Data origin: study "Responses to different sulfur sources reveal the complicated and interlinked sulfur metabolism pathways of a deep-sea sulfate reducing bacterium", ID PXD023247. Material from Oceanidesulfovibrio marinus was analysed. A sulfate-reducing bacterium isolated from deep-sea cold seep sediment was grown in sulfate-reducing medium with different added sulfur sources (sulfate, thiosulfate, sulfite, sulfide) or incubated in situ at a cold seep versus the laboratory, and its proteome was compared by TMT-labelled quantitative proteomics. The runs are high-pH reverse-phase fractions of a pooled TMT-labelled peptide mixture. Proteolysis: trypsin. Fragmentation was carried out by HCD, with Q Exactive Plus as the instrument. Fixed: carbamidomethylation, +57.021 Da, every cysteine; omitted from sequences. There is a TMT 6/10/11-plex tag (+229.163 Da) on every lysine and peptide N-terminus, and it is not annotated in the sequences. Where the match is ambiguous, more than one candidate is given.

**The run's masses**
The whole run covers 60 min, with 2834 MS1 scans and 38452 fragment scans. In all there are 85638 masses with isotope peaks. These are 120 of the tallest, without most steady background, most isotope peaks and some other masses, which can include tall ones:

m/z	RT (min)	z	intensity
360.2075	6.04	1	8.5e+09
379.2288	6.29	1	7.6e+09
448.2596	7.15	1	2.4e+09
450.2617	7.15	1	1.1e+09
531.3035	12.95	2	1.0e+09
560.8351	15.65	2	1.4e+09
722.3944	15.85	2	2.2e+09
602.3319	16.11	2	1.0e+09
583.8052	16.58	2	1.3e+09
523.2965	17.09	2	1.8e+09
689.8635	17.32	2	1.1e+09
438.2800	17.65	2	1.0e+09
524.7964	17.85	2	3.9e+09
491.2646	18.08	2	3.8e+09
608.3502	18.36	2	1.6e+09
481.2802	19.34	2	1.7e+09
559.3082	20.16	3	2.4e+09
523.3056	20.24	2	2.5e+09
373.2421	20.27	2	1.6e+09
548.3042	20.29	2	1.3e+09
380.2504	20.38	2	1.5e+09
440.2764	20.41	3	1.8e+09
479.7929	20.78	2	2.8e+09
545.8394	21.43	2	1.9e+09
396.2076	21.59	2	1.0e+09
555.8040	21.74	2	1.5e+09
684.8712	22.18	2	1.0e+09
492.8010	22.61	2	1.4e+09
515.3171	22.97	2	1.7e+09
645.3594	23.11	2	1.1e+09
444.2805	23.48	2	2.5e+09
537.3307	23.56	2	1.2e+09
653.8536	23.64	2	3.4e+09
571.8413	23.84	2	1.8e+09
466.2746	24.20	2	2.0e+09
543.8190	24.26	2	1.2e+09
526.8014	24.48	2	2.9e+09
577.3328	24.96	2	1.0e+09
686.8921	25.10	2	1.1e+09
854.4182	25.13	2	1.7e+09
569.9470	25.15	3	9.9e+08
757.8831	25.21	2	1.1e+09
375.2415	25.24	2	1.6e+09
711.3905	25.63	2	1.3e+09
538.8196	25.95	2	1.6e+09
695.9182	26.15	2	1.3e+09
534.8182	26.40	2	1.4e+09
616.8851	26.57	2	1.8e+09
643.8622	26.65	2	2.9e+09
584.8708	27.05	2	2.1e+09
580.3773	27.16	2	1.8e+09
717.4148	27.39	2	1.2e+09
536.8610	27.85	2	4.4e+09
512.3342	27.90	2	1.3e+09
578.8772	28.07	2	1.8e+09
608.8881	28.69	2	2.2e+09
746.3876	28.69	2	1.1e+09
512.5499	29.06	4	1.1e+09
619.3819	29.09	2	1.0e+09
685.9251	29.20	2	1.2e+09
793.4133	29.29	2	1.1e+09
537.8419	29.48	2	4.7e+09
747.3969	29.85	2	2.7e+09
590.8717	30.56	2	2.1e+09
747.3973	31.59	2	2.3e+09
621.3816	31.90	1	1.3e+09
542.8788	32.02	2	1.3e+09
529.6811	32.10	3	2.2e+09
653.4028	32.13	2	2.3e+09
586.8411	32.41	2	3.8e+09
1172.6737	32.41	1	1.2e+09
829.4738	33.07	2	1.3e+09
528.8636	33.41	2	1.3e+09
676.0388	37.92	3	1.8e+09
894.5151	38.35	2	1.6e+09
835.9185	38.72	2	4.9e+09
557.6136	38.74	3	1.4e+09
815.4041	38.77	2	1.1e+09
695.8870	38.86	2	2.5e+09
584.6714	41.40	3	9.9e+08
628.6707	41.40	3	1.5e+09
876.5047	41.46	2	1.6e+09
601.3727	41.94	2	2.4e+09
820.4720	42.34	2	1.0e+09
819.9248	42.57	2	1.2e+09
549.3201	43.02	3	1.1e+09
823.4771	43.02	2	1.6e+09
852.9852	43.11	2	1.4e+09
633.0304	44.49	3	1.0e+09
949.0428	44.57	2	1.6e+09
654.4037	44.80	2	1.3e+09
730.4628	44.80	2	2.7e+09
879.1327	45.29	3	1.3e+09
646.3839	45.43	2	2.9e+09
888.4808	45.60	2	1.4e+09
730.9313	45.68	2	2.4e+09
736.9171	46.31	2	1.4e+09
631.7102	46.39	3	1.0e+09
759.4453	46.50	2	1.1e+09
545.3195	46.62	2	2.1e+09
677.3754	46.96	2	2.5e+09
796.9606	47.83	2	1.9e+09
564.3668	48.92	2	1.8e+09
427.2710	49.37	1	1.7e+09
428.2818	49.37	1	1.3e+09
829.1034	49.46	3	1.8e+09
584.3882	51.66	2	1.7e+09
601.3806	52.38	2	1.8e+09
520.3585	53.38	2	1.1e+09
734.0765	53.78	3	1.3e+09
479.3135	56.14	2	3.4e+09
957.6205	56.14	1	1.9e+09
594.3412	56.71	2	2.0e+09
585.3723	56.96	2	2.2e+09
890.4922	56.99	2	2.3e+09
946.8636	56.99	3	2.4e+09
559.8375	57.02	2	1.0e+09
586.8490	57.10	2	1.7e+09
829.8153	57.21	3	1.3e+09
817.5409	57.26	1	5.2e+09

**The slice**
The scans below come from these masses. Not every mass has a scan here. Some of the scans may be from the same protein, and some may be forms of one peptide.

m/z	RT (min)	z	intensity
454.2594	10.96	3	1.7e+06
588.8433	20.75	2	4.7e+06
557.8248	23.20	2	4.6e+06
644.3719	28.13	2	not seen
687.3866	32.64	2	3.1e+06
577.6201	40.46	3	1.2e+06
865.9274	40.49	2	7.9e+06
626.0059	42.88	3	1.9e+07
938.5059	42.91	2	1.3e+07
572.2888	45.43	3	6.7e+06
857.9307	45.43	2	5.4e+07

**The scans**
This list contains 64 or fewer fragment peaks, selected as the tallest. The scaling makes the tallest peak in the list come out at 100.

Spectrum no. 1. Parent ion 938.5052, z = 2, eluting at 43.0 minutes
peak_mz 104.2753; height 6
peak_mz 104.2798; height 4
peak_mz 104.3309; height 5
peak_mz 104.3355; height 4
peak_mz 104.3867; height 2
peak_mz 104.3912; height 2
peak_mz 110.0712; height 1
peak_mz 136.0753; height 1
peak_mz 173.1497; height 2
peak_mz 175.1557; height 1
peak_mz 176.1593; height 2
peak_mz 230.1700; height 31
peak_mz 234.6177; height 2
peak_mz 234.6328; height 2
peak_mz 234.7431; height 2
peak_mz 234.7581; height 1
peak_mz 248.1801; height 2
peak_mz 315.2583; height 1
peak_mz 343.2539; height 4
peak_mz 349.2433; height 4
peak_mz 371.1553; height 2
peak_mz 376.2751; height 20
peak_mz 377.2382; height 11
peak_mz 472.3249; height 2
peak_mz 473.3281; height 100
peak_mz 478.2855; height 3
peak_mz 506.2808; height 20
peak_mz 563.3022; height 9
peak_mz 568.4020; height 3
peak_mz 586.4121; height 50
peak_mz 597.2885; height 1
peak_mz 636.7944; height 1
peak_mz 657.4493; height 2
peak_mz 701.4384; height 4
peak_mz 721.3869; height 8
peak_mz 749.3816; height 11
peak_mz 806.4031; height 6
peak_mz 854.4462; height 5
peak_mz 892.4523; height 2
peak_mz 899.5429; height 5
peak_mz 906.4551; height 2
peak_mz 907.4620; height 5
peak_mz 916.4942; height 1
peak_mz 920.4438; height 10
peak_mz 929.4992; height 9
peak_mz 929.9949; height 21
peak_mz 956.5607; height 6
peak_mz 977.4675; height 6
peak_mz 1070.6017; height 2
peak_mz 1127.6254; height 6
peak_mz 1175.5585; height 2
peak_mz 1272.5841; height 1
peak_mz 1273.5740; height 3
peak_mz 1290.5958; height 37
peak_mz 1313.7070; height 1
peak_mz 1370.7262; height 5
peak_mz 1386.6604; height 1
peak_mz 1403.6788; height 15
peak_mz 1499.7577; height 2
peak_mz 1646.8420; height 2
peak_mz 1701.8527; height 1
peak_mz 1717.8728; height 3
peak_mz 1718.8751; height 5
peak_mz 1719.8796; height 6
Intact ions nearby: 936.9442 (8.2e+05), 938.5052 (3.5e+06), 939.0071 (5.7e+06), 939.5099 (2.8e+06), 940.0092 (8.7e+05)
Peaks accounted for:
376.2751  y1
473.3281  y2
586.4121  y3
701.4384  y4
899.5429  y6
956.5607  y7
1070.6017  y8
1127.6254  y9
1313.7070  y10
1370.7262  y11
1499.7577  y12
377.2382  b1
506.2808  b2
563.3022  b3
749.3816  b4
806.4031  b5
920.4438  b6
977.4675  b7
1175.5585  b9
1290.5958  b10
1403.6788  b11
568.4020  y3-H2O
1272.5841  b10-H2O
1273.5740  b10-NH3
1386.6604  b11-NH3
349.2433  a1
478.2855  a2
721.3869  a4
892.4523  a6
929.4992  precursor-H2O 2+
929.9949  precursor-NH3 2+
371.1553  internal-GPTD
230.1700  tag ion
Peptide call: FEGWGNGPTDIPK - confident, 99%
From: Methyltransferase domain-containing protein (E8L03_13070, A0ABX6NGP2)

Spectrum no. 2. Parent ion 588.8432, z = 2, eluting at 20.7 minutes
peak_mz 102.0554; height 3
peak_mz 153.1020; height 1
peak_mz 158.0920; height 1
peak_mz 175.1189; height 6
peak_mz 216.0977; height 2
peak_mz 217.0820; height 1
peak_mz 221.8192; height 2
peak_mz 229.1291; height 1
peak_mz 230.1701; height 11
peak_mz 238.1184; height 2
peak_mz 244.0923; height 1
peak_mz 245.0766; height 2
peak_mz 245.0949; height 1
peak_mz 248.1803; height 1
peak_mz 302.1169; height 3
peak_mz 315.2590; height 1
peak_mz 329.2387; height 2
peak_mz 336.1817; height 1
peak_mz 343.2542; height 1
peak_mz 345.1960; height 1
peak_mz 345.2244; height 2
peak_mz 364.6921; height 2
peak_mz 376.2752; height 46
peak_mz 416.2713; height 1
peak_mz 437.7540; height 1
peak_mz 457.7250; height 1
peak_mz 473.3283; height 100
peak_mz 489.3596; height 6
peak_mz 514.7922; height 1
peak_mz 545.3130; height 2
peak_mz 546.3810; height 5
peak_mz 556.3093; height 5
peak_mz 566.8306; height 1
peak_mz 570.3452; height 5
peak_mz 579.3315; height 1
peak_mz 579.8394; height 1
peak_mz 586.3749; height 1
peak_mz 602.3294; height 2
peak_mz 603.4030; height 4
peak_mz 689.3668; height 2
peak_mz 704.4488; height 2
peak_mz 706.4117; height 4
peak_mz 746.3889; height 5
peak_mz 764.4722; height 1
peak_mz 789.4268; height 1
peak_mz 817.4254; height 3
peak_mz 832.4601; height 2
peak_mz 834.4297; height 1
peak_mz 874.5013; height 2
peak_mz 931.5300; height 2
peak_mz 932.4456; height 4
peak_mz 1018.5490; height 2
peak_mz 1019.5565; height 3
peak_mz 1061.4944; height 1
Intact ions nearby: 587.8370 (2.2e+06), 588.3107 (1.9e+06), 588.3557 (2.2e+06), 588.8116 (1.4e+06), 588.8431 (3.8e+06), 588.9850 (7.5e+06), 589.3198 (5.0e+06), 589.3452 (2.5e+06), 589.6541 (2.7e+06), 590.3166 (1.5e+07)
Peaks accounted for:
175.1189  y1
345.2244  y3
834.4297  y8
343.2542  b1
832.4601  b6
931.5300  b7
158.0920  y1-NH3
229.1291  y2-NH3
315.2590  a1
579.8394  precursor-H2O 2+
102.0554  imm. E
230.1701  tag ion
Peptide call: LTSATEVAR - probable, 90%
From: Methyltransferase domain-containing protein (E8L03_13070, A0ABX6NGP2)

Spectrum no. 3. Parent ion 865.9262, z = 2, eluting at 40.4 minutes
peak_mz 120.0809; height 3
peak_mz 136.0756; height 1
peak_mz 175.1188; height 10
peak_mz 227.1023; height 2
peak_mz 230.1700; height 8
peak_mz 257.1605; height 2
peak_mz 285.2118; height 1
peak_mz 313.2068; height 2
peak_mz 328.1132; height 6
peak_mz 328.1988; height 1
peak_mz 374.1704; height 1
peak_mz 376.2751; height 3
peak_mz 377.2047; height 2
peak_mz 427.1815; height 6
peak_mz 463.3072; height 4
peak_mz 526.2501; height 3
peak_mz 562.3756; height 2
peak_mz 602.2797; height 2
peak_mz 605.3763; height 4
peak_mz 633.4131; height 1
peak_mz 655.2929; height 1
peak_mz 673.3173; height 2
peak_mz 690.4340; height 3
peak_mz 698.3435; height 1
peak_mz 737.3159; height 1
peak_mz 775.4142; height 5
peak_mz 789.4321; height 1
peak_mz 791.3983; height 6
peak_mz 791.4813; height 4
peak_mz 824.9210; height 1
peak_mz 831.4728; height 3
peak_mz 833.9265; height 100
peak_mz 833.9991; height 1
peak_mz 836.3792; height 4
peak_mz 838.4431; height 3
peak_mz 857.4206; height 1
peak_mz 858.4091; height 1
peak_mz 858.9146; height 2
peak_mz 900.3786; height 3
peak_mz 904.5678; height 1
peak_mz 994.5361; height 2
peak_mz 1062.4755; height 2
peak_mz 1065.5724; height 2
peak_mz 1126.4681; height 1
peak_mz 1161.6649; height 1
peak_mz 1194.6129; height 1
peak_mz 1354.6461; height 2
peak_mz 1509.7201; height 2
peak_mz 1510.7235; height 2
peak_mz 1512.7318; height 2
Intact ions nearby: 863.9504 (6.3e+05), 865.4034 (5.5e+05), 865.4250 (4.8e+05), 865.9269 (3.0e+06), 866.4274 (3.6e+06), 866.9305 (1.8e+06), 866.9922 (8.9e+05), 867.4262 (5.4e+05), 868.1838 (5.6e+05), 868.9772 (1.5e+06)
Peaks accounted for:
175.1188  y1
605.3763  y5
831.4728  y7
994.5361  y8
1065.5724  y9
1194.6129  y10
1354.6461  y11
377.2047  b1
737.3159  b4
900.3786  b5
1126.4681  b7
257.1605  y2-NH3
328.1988  y3-NH3
602.2797  b3-CH4SO
673.3173  b4-CH4SO
836.3792  b5-CH4SO
1062.4755  b7-CH4SO
833.9265  precursor-CH4SO 2+
120.0809  imm. F
136.0756  imm. Y
230.1700  tag ion
Peptide call: M(ox)CEAYPEFLAVR - confident, 99%
From: Methyltransferase domain-containing protein (E8L03_13070, A0ABX6NGP2)

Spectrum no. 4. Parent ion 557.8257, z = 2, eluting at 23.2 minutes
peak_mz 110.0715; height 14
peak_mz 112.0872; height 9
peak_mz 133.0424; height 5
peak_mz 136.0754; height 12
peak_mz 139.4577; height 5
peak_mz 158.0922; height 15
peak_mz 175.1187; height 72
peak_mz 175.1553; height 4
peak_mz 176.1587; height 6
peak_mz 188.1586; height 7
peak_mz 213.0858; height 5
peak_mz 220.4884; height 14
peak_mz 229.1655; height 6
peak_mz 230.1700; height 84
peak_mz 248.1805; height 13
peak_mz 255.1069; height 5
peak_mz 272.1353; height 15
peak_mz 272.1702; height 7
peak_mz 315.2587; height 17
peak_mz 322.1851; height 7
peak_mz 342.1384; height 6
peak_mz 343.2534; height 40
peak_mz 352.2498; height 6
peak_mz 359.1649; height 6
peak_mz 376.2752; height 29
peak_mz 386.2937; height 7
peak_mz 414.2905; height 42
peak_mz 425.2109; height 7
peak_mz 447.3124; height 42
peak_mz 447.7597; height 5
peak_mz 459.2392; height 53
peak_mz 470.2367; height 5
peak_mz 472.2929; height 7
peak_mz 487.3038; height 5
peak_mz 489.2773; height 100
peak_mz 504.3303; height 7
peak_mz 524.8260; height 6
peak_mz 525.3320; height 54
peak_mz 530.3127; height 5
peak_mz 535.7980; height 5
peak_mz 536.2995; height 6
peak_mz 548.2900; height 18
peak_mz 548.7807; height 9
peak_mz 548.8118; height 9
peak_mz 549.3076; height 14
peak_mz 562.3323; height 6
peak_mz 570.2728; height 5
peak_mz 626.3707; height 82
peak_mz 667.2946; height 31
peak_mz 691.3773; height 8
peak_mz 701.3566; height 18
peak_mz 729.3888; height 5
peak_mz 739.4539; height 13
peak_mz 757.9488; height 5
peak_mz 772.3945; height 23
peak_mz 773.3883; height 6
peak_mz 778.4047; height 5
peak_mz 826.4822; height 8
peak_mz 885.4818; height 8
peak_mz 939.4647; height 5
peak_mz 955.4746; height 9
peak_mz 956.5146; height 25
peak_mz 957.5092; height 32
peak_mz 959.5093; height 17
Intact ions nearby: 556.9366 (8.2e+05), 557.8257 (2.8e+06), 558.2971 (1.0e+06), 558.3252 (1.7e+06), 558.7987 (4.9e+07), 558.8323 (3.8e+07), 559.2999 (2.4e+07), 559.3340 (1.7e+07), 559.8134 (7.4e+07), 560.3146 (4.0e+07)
Peaks accounted for:
175.1187  y1
489.2773  y4
701.3566  y6
772.3945  y7
343.2534  b1
414.2905  b2
626.3707  b4
739.4539  b5
826.4822  b6
158.0922  y1-NH3
272.1353  y2-NH3
359.1649  y3-NH3
315.2587  a1
386.2937  a2
549.3076  precursor-NH3 2+
213.0858  internal-PD
112.0872  imm. R-NH3
230.1700  tag ion
Peptide call: LAPDISNR - confident, 99%
From: Methyltransferase domain-containing protein (E8L03_13070, A0ABX6NGP2)

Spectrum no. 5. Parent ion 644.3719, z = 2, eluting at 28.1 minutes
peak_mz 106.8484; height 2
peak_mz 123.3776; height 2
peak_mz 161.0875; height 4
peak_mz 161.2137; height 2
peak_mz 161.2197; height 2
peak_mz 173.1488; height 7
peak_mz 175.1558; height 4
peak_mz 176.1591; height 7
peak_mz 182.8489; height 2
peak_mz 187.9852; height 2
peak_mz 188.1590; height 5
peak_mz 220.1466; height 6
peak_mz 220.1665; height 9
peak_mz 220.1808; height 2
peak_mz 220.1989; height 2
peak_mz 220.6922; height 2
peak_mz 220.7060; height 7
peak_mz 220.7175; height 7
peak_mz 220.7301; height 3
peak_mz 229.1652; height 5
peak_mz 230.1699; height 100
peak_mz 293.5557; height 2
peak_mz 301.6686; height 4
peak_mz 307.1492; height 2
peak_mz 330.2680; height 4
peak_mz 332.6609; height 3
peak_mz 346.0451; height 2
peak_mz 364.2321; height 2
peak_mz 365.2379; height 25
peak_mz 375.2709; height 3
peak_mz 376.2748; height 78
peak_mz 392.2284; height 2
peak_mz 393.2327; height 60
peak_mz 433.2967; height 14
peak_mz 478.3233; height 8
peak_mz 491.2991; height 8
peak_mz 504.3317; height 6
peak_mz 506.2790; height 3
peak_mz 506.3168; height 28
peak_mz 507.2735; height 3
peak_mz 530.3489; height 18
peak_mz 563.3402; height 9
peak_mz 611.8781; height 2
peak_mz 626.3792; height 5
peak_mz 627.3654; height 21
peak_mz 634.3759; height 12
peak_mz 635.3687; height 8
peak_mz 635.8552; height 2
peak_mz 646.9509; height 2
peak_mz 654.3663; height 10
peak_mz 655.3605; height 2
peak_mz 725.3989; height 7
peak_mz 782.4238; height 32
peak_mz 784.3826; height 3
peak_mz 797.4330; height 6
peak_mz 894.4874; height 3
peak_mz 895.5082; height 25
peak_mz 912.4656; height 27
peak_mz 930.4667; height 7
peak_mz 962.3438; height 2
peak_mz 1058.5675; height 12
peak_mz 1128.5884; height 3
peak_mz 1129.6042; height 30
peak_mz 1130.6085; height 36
Peaks accounted for:
376.2748  y1
491.2991  y2
654.3663  y3
725.3989  y4
782.4238  y5
895.5082  y6
393.2327  b1
506.3168  b2
563.3402  b3
634.3759  b4
797.4330  b5
912.4656  b6
365.2379  a1
478.3233  a2
635.3687  precursor-H2O 2+
635.8552  precursor-NH3 2+
230.1699  tag ion
Peptide call: YIGAYDK - confident, 99%
From: Methyltransferase domain-containing protein (E8L03_13070, A0ABX6NGP2)

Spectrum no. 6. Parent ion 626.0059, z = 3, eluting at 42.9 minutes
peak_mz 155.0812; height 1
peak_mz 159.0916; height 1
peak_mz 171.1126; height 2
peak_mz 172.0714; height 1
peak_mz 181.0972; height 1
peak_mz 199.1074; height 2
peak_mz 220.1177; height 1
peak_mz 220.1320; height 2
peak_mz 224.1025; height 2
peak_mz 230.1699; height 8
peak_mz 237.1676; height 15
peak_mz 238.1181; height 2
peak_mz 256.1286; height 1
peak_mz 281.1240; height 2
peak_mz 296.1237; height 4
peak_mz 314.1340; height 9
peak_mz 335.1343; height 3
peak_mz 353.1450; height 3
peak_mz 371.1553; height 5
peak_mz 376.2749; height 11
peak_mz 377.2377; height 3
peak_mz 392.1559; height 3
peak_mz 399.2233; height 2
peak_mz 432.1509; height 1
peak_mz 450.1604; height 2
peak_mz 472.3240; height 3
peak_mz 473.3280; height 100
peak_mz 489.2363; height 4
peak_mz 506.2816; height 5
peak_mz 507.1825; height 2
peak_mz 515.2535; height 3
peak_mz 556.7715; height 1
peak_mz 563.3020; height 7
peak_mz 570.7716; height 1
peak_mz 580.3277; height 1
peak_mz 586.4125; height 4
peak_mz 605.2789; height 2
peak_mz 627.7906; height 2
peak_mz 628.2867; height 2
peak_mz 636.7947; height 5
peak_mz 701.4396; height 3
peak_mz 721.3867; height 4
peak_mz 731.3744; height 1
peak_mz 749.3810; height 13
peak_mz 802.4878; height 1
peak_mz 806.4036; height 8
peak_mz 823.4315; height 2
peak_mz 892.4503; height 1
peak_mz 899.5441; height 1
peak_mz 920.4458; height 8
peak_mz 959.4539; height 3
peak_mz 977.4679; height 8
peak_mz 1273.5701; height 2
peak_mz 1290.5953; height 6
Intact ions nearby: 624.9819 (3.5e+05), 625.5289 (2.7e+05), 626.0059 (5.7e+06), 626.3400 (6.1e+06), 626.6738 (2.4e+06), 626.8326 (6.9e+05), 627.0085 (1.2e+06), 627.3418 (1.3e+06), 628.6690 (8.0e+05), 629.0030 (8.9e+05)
The same neutral mass as scan 1, in a different charge state and at about the same time. The peaks in common include scan 1's b6, b7, b10, y1, y2, y3, y4 and y6.
Peaks accounted for:
376.2749  y1
473.3280  y2
237.1676  y2 2+
586.4125  y3
701.4396  y4
802.4878  y5
899.5441  y6
377.2377  b1
506.2816  b2
563.3020  b3
749.3810  b4
806.4036  b5
920.4458  b6
977.4679  b7
1290.5953  b10
731.3744  b4-H2O
959.4539  b7-H2O
1273.5701  b10-NH3
721.3867  a4
892.4503  a6
155.0812  internal-GP
171.1126  internal-PT-CO
172.0714  internal-GN
181.0972  internal-PT-H2O
199.1074  internal-PT
238.1181  internal-GPT-H2O
256.1286  internal-GPT
296.1237  internal-PTD-H2O
314.1340  internal-PTD
371.1553  internal-GPTD
159.0916  imm. W
230.1699  tag ion
Peptide call: FEGWGNGPTDIPK - confident, 99%
From: Methyltransferase domain-containing protein (E8L03_13070, A0ABX6NGP2)

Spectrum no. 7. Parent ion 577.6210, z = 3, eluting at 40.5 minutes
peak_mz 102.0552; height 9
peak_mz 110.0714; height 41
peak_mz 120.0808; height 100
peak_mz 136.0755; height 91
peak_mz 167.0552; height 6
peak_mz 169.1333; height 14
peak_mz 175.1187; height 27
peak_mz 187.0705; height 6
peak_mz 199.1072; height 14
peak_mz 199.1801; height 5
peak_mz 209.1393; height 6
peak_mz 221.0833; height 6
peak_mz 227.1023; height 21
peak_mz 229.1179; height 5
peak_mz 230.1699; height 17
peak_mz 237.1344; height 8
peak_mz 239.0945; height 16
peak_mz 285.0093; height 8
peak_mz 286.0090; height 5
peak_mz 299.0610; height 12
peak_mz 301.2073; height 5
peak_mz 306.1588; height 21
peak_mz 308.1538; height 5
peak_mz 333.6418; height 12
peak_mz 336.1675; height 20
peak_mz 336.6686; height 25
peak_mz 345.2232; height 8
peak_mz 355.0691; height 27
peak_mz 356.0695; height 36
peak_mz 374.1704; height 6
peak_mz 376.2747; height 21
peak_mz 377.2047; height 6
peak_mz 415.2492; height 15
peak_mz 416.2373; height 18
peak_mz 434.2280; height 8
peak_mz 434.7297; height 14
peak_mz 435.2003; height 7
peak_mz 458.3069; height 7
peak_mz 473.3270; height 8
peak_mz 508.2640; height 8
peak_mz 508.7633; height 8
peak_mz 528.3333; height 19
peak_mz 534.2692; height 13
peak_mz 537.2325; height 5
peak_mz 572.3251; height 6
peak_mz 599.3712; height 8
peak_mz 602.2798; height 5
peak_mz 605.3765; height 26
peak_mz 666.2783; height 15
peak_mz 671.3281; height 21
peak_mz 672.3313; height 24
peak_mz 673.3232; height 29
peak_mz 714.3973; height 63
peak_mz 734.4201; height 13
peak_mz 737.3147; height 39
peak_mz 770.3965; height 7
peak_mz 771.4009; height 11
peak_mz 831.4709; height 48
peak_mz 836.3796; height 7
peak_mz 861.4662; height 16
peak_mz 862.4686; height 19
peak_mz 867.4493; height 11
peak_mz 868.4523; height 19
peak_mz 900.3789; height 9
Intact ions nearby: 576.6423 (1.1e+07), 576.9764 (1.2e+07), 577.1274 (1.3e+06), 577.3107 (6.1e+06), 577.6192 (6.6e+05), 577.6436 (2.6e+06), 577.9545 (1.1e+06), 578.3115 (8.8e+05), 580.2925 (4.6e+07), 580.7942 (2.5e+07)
The same neutral mass as scan 3, in a different charge state and at about the same time. Shared peaks include scan 3's b1, b4, b5, y1, y5 and y7.
Peaks accounted for:
175.1187  y1
345.2232  y3
458.3069  y4
605.3765  y5
734.4201  y6
831.4709  y7
416.2373  y7 2+
377.2047  b1
537.2325  b2
666.2783  b3
737.3147  b4
900.3789  b5
602.2798  b3-CH4SO
836.3796  b5-CH4SO
374.1704  internal-PEF
102.0552  imm. E
120.0808  imm. F
136.0755  imm. Y
230.1699  tag ion
Peptide call: M(ox)CEAYPEFLAVR - confident, 99%
From: Methyltransferase domain-containing protein (E8L03_13070, A0ABX6NGP2)
Apparently also in the isolation window: ANLADFPVHVEMR, charge 3, m/z 576.64; its peaks: y2 306.1588, b2 415.2492, y3 435.2003, b3 528.3333, y4 534.2692, b4 599.3712, y5 671.3281, b5 714.3973, y6 770.3965, b6 861.4662, y7 867.4493

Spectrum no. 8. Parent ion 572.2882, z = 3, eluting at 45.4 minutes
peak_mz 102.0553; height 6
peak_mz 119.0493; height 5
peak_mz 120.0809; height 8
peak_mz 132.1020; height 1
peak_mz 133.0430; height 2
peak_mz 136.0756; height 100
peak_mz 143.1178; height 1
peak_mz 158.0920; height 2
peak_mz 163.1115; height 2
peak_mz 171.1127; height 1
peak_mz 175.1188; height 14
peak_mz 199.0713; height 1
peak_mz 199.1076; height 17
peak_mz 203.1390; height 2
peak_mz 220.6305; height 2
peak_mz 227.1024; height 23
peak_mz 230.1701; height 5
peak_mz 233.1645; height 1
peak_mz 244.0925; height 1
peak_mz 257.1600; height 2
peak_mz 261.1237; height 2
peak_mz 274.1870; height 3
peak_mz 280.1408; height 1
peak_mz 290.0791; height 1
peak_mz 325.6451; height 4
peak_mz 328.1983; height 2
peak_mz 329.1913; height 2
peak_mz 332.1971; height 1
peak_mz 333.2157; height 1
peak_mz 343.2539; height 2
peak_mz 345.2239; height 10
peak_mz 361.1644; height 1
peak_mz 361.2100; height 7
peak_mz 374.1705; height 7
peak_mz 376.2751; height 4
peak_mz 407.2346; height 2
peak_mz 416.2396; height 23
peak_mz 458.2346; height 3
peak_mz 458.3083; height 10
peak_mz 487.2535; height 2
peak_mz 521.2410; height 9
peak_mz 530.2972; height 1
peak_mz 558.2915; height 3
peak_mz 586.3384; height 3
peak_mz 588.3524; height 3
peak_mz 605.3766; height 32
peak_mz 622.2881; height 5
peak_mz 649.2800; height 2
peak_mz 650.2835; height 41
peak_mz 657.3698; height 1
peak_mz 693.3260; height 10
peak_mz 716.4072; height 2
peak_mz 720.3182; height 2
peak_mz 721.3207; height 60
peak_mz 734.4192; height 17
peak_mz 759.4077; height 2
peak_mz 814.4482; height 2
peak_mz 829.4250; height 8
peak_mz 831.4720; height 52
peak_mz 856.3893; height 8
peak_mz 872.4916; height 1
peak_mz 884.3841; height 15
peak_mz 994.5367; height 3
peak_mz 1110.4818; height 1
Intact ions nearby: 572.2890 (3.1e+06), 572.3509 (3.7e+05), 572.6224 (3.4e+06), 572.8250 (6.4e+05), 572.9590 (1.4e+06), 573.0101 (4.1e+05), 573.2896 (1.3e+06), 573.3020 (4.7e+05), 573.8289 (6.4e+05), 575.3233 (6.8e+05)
Compared with scan 3, the neutral mass is about 16.00 Da lighter. Shared peaks include scan 3's y1, y5, y7 and y8. Shifted by that mass: that scan's b1 to 361.2100, b4 to 721.3207, b5 to 884.3841, b7 to 1110.4818.
Peaks accounted for:
175.1188  y1
274.1870  y2
345.2239  y3
458.3083  y4
605.3766  y5
734.4192  y6
831.4720  y7
416.2396  y7 2+
994.5367  y8
361.2100  b1
521.2410  b2
650.2835  b3
721.3207  b4
884.3841  b5
1110.4818  b7
158.0920  y1-NH3
257.1600  y2-NH3
328.1983  y3-NH3
588.3524  y5-NH3
716.4072  y6-H2O
814.4482  y7-NH3
407.2346  y7-H2O 2+
333.2157  a1
622.2881  a3
693.3260  a4
856.3893  a5
143.1178  internal-AV-CO
171.1127  internal-AV
199.1076  internal-PE-CO
227.1024  internal-PE
261.1237  internal-YP
290.0791  internal-CE
332.1971  internal-FLA
374.1705  internal-PEF
487.2535  internal-PEFL
558.2915  internal-PEFLA
102.0553  imm. E
120.0809  imm. F
133.0430  imm. C(cam)
136.0756  imm. Y
230.1701  tag ion
Peptide call: MCEAYPEFLAVR - confident, 99%
From: Methyltransferase domain-containing protein (E8L03_13070, A0ABX6NGP2)

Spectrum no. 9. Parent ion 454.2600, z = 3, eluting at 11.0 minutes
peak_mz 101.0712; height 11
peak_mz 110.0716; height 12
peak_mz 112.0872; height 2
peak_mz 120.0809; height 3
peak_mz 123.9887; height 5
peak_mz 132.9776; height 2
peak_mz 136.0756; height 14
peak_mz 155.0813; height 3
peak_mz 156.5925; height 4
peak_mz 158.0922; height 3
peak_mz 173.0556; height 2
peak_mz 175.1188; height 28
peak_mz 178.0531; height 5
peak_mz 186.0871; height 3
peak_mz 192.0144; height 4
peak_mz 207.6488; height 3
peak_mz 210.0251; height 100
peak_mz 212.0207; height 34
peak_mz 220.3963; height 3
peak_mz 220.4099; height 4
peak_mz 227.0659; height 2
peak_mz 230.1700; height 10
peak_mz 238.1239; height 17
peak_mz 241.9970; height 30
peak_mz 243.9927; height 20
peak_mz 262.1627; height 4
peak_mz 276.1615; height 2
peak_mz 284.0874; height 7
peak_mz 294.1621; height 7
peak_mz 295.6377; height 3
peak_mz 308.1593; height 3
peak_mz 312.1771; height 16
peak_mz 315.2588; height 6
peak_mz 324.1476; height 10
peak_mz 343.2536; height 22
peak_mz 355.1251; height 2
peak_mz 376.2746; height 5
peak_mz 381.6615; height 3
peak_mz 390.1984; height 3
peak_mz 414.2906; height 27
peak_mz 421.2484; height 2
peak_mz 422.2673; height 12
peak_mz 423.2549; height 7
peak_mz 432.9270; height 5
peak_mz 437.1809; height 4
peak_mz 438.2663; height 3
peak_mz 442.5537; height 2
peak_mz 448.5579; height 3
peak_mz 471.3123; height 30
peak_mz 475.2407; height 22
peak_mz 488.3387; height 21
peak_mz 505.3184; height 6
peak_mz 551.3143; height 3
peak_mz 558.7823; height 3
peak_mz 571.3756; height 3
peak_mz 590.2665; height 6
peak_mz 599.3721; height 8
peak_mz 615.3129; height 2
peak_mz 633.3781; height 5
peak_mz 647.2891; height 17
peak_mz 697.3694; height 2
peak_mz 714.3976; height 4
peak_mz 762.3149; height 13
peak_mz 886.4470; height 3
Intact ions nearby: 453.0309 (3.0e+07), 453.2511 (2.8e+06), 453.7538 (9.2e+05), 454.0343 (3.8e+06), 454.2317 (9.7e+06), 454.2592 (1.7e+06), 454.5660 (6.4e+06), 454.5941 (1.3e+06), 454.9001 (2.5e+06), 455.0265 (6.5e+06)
Peaks accounted for:
376.2746  y1
505.3184  y2
633.3781  y3
615.3129  b3
308.1593  b3 2+
551.3143  b3-CH4SO
432.9270  precursor-CH4SO 3+
101.0712  imm. Q
110.0716  imm. H
230.1700  tag ion
Peptide call: M(ox)THLQEK - probable, 90%
From: Methyltransferase domain-containing protein (E8L03_13070, A0ABX6NGP2)
Apparently also in the isolation window: IAGQDGDYHR, charge 3, m/z 454.23; its peaks: y1 175.1188, y2 312.1771, b2 414.2906, b3 471.3123, y3 475.2407, y4 590.2665, b4 599.3721, y5 647.2891, b5 714.3976, y6 762.3149, b7 886.4470

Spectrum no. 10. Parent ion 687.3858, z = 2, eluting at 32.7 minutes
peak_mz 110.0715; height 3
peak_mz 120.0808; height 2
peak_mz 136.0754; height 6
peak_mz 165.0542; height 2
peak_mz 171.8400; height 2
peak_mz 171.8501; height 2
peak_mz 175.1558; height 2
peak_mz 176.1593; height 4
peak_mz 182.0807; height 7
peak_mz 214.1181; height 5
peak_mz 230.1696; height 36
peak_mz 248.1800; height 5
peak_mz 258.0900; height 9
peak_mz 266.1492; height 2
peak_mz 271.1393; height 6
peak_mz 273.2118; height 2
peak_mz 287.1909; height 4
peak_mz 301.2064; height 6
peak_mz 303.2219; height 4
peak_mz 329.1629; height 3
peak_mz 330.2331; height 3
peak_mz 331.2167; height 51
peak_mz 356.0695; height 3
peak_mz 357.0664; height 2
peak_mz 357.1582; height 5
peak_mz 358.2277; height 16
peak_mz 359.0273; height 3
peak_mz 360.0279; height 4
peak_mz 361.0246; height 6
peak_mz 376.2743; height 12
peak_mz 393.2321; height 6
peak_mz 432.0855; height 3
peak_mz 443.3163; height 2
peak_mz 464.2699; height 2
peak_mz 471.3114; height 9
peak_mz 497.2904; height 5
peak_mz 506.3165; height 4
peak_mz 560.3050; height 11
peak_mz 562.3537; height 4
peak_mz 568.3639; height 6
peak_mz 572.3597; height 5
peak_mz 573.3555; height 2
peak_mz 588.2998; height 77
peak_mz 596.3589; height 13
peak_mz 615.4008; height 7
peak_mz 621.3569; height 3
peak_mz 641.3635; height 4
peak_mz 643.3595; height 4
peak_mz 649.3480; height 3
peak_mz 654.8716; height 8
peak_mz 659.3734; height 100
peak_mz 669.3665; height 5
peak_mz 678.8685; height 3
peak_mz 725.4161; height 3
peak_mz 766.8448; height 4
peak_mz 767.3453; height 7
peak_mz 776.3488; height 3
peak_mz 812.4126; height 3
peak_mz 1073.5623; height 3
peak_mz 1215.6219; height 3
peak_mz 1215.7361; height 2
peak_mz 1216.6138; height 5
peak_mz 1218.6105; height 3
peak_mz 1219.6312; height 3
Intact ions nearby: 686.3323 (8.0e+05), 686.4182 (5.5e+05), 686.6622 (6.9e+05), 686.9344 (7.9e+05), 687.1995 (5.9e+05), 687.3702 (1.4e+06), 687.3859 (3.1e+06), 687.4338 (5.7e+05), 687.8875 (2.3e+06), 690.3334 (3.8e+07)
Peaks accounted for:
376.2743  y1
562.3537  y2
725.4161  y3
1073.5623  y6
301.2064  b1
464.2699  b2
649.3480  b4
812.4126  b5
560.3050  b3-H2O
273.2118  a1
621.3569  a4
678.8685  precursor-NH3 2+
136.0754  imm. Y
230.1696  tag ion
Peptide call: AYNAYWK - possible, 45%
From: Methyltransferase domain-containing protein (E8L03_13070, A0ABX6NGP2), if the peptide is right

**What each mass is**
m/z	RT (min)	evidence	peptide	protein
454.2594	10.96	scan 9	M(ox)THLQEK	Methyltransferase domain-containing protein (A0ABX6NGP2)
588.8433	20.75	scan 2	LTSATEVAR	Methyltransferase domain-containing protein (A0ABX6NGP2)
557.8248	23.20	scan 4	LAPDISNR	Methyltransferase domain-containing protein (A0ABX6NGP2)
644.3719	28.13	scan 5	YIGAYDK	Methyltransferase domain-containing protein (A0ABX6NGP2)
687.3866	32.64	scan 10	AYNAYWK (only a guess)	Methyltransferase domain-containing protein (A0ABX6NGP2), if the peptide is right
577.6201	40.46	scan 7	M(ox)CEAYPEFLAVR	Methyltransferase domain-containing protein (A0ABX6NGP2)
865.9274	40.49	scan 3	M(ox)CEAYPEFLAVR	Methyltransferase domain-containing protein (A0ABX6NGP2)
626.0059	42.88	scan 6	FEGWGNGPTDIPK	Methyltransferase domain-containing protein (A0ABX6NGP2)
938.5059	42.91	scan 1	FEGWGNGPTDIPK	Methyltransferase domain-containing protein (A0ABX6NGP2)
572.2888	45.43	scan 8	MCEAYPEFLAVR	Methyltransferase domain-containing protein (A0ABX6NGP2)
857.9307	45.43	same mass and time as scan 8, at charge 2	MCEAYPEFLAVR	Methyltransferase domain-containing protein (A0ABX6NGP2)

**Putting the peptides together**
- Scans 1, 2, 3, 4, 5, 6, 7, 8 and 9: 6 peptides of Methyltransferase domain-containing protein (E8L03_13070, A0ABX6NGP2). These scans cover residues 1-7, 20-40, 104-116, 126-132 and 187-194 of its 258 residues. Scan 10 may belong here too.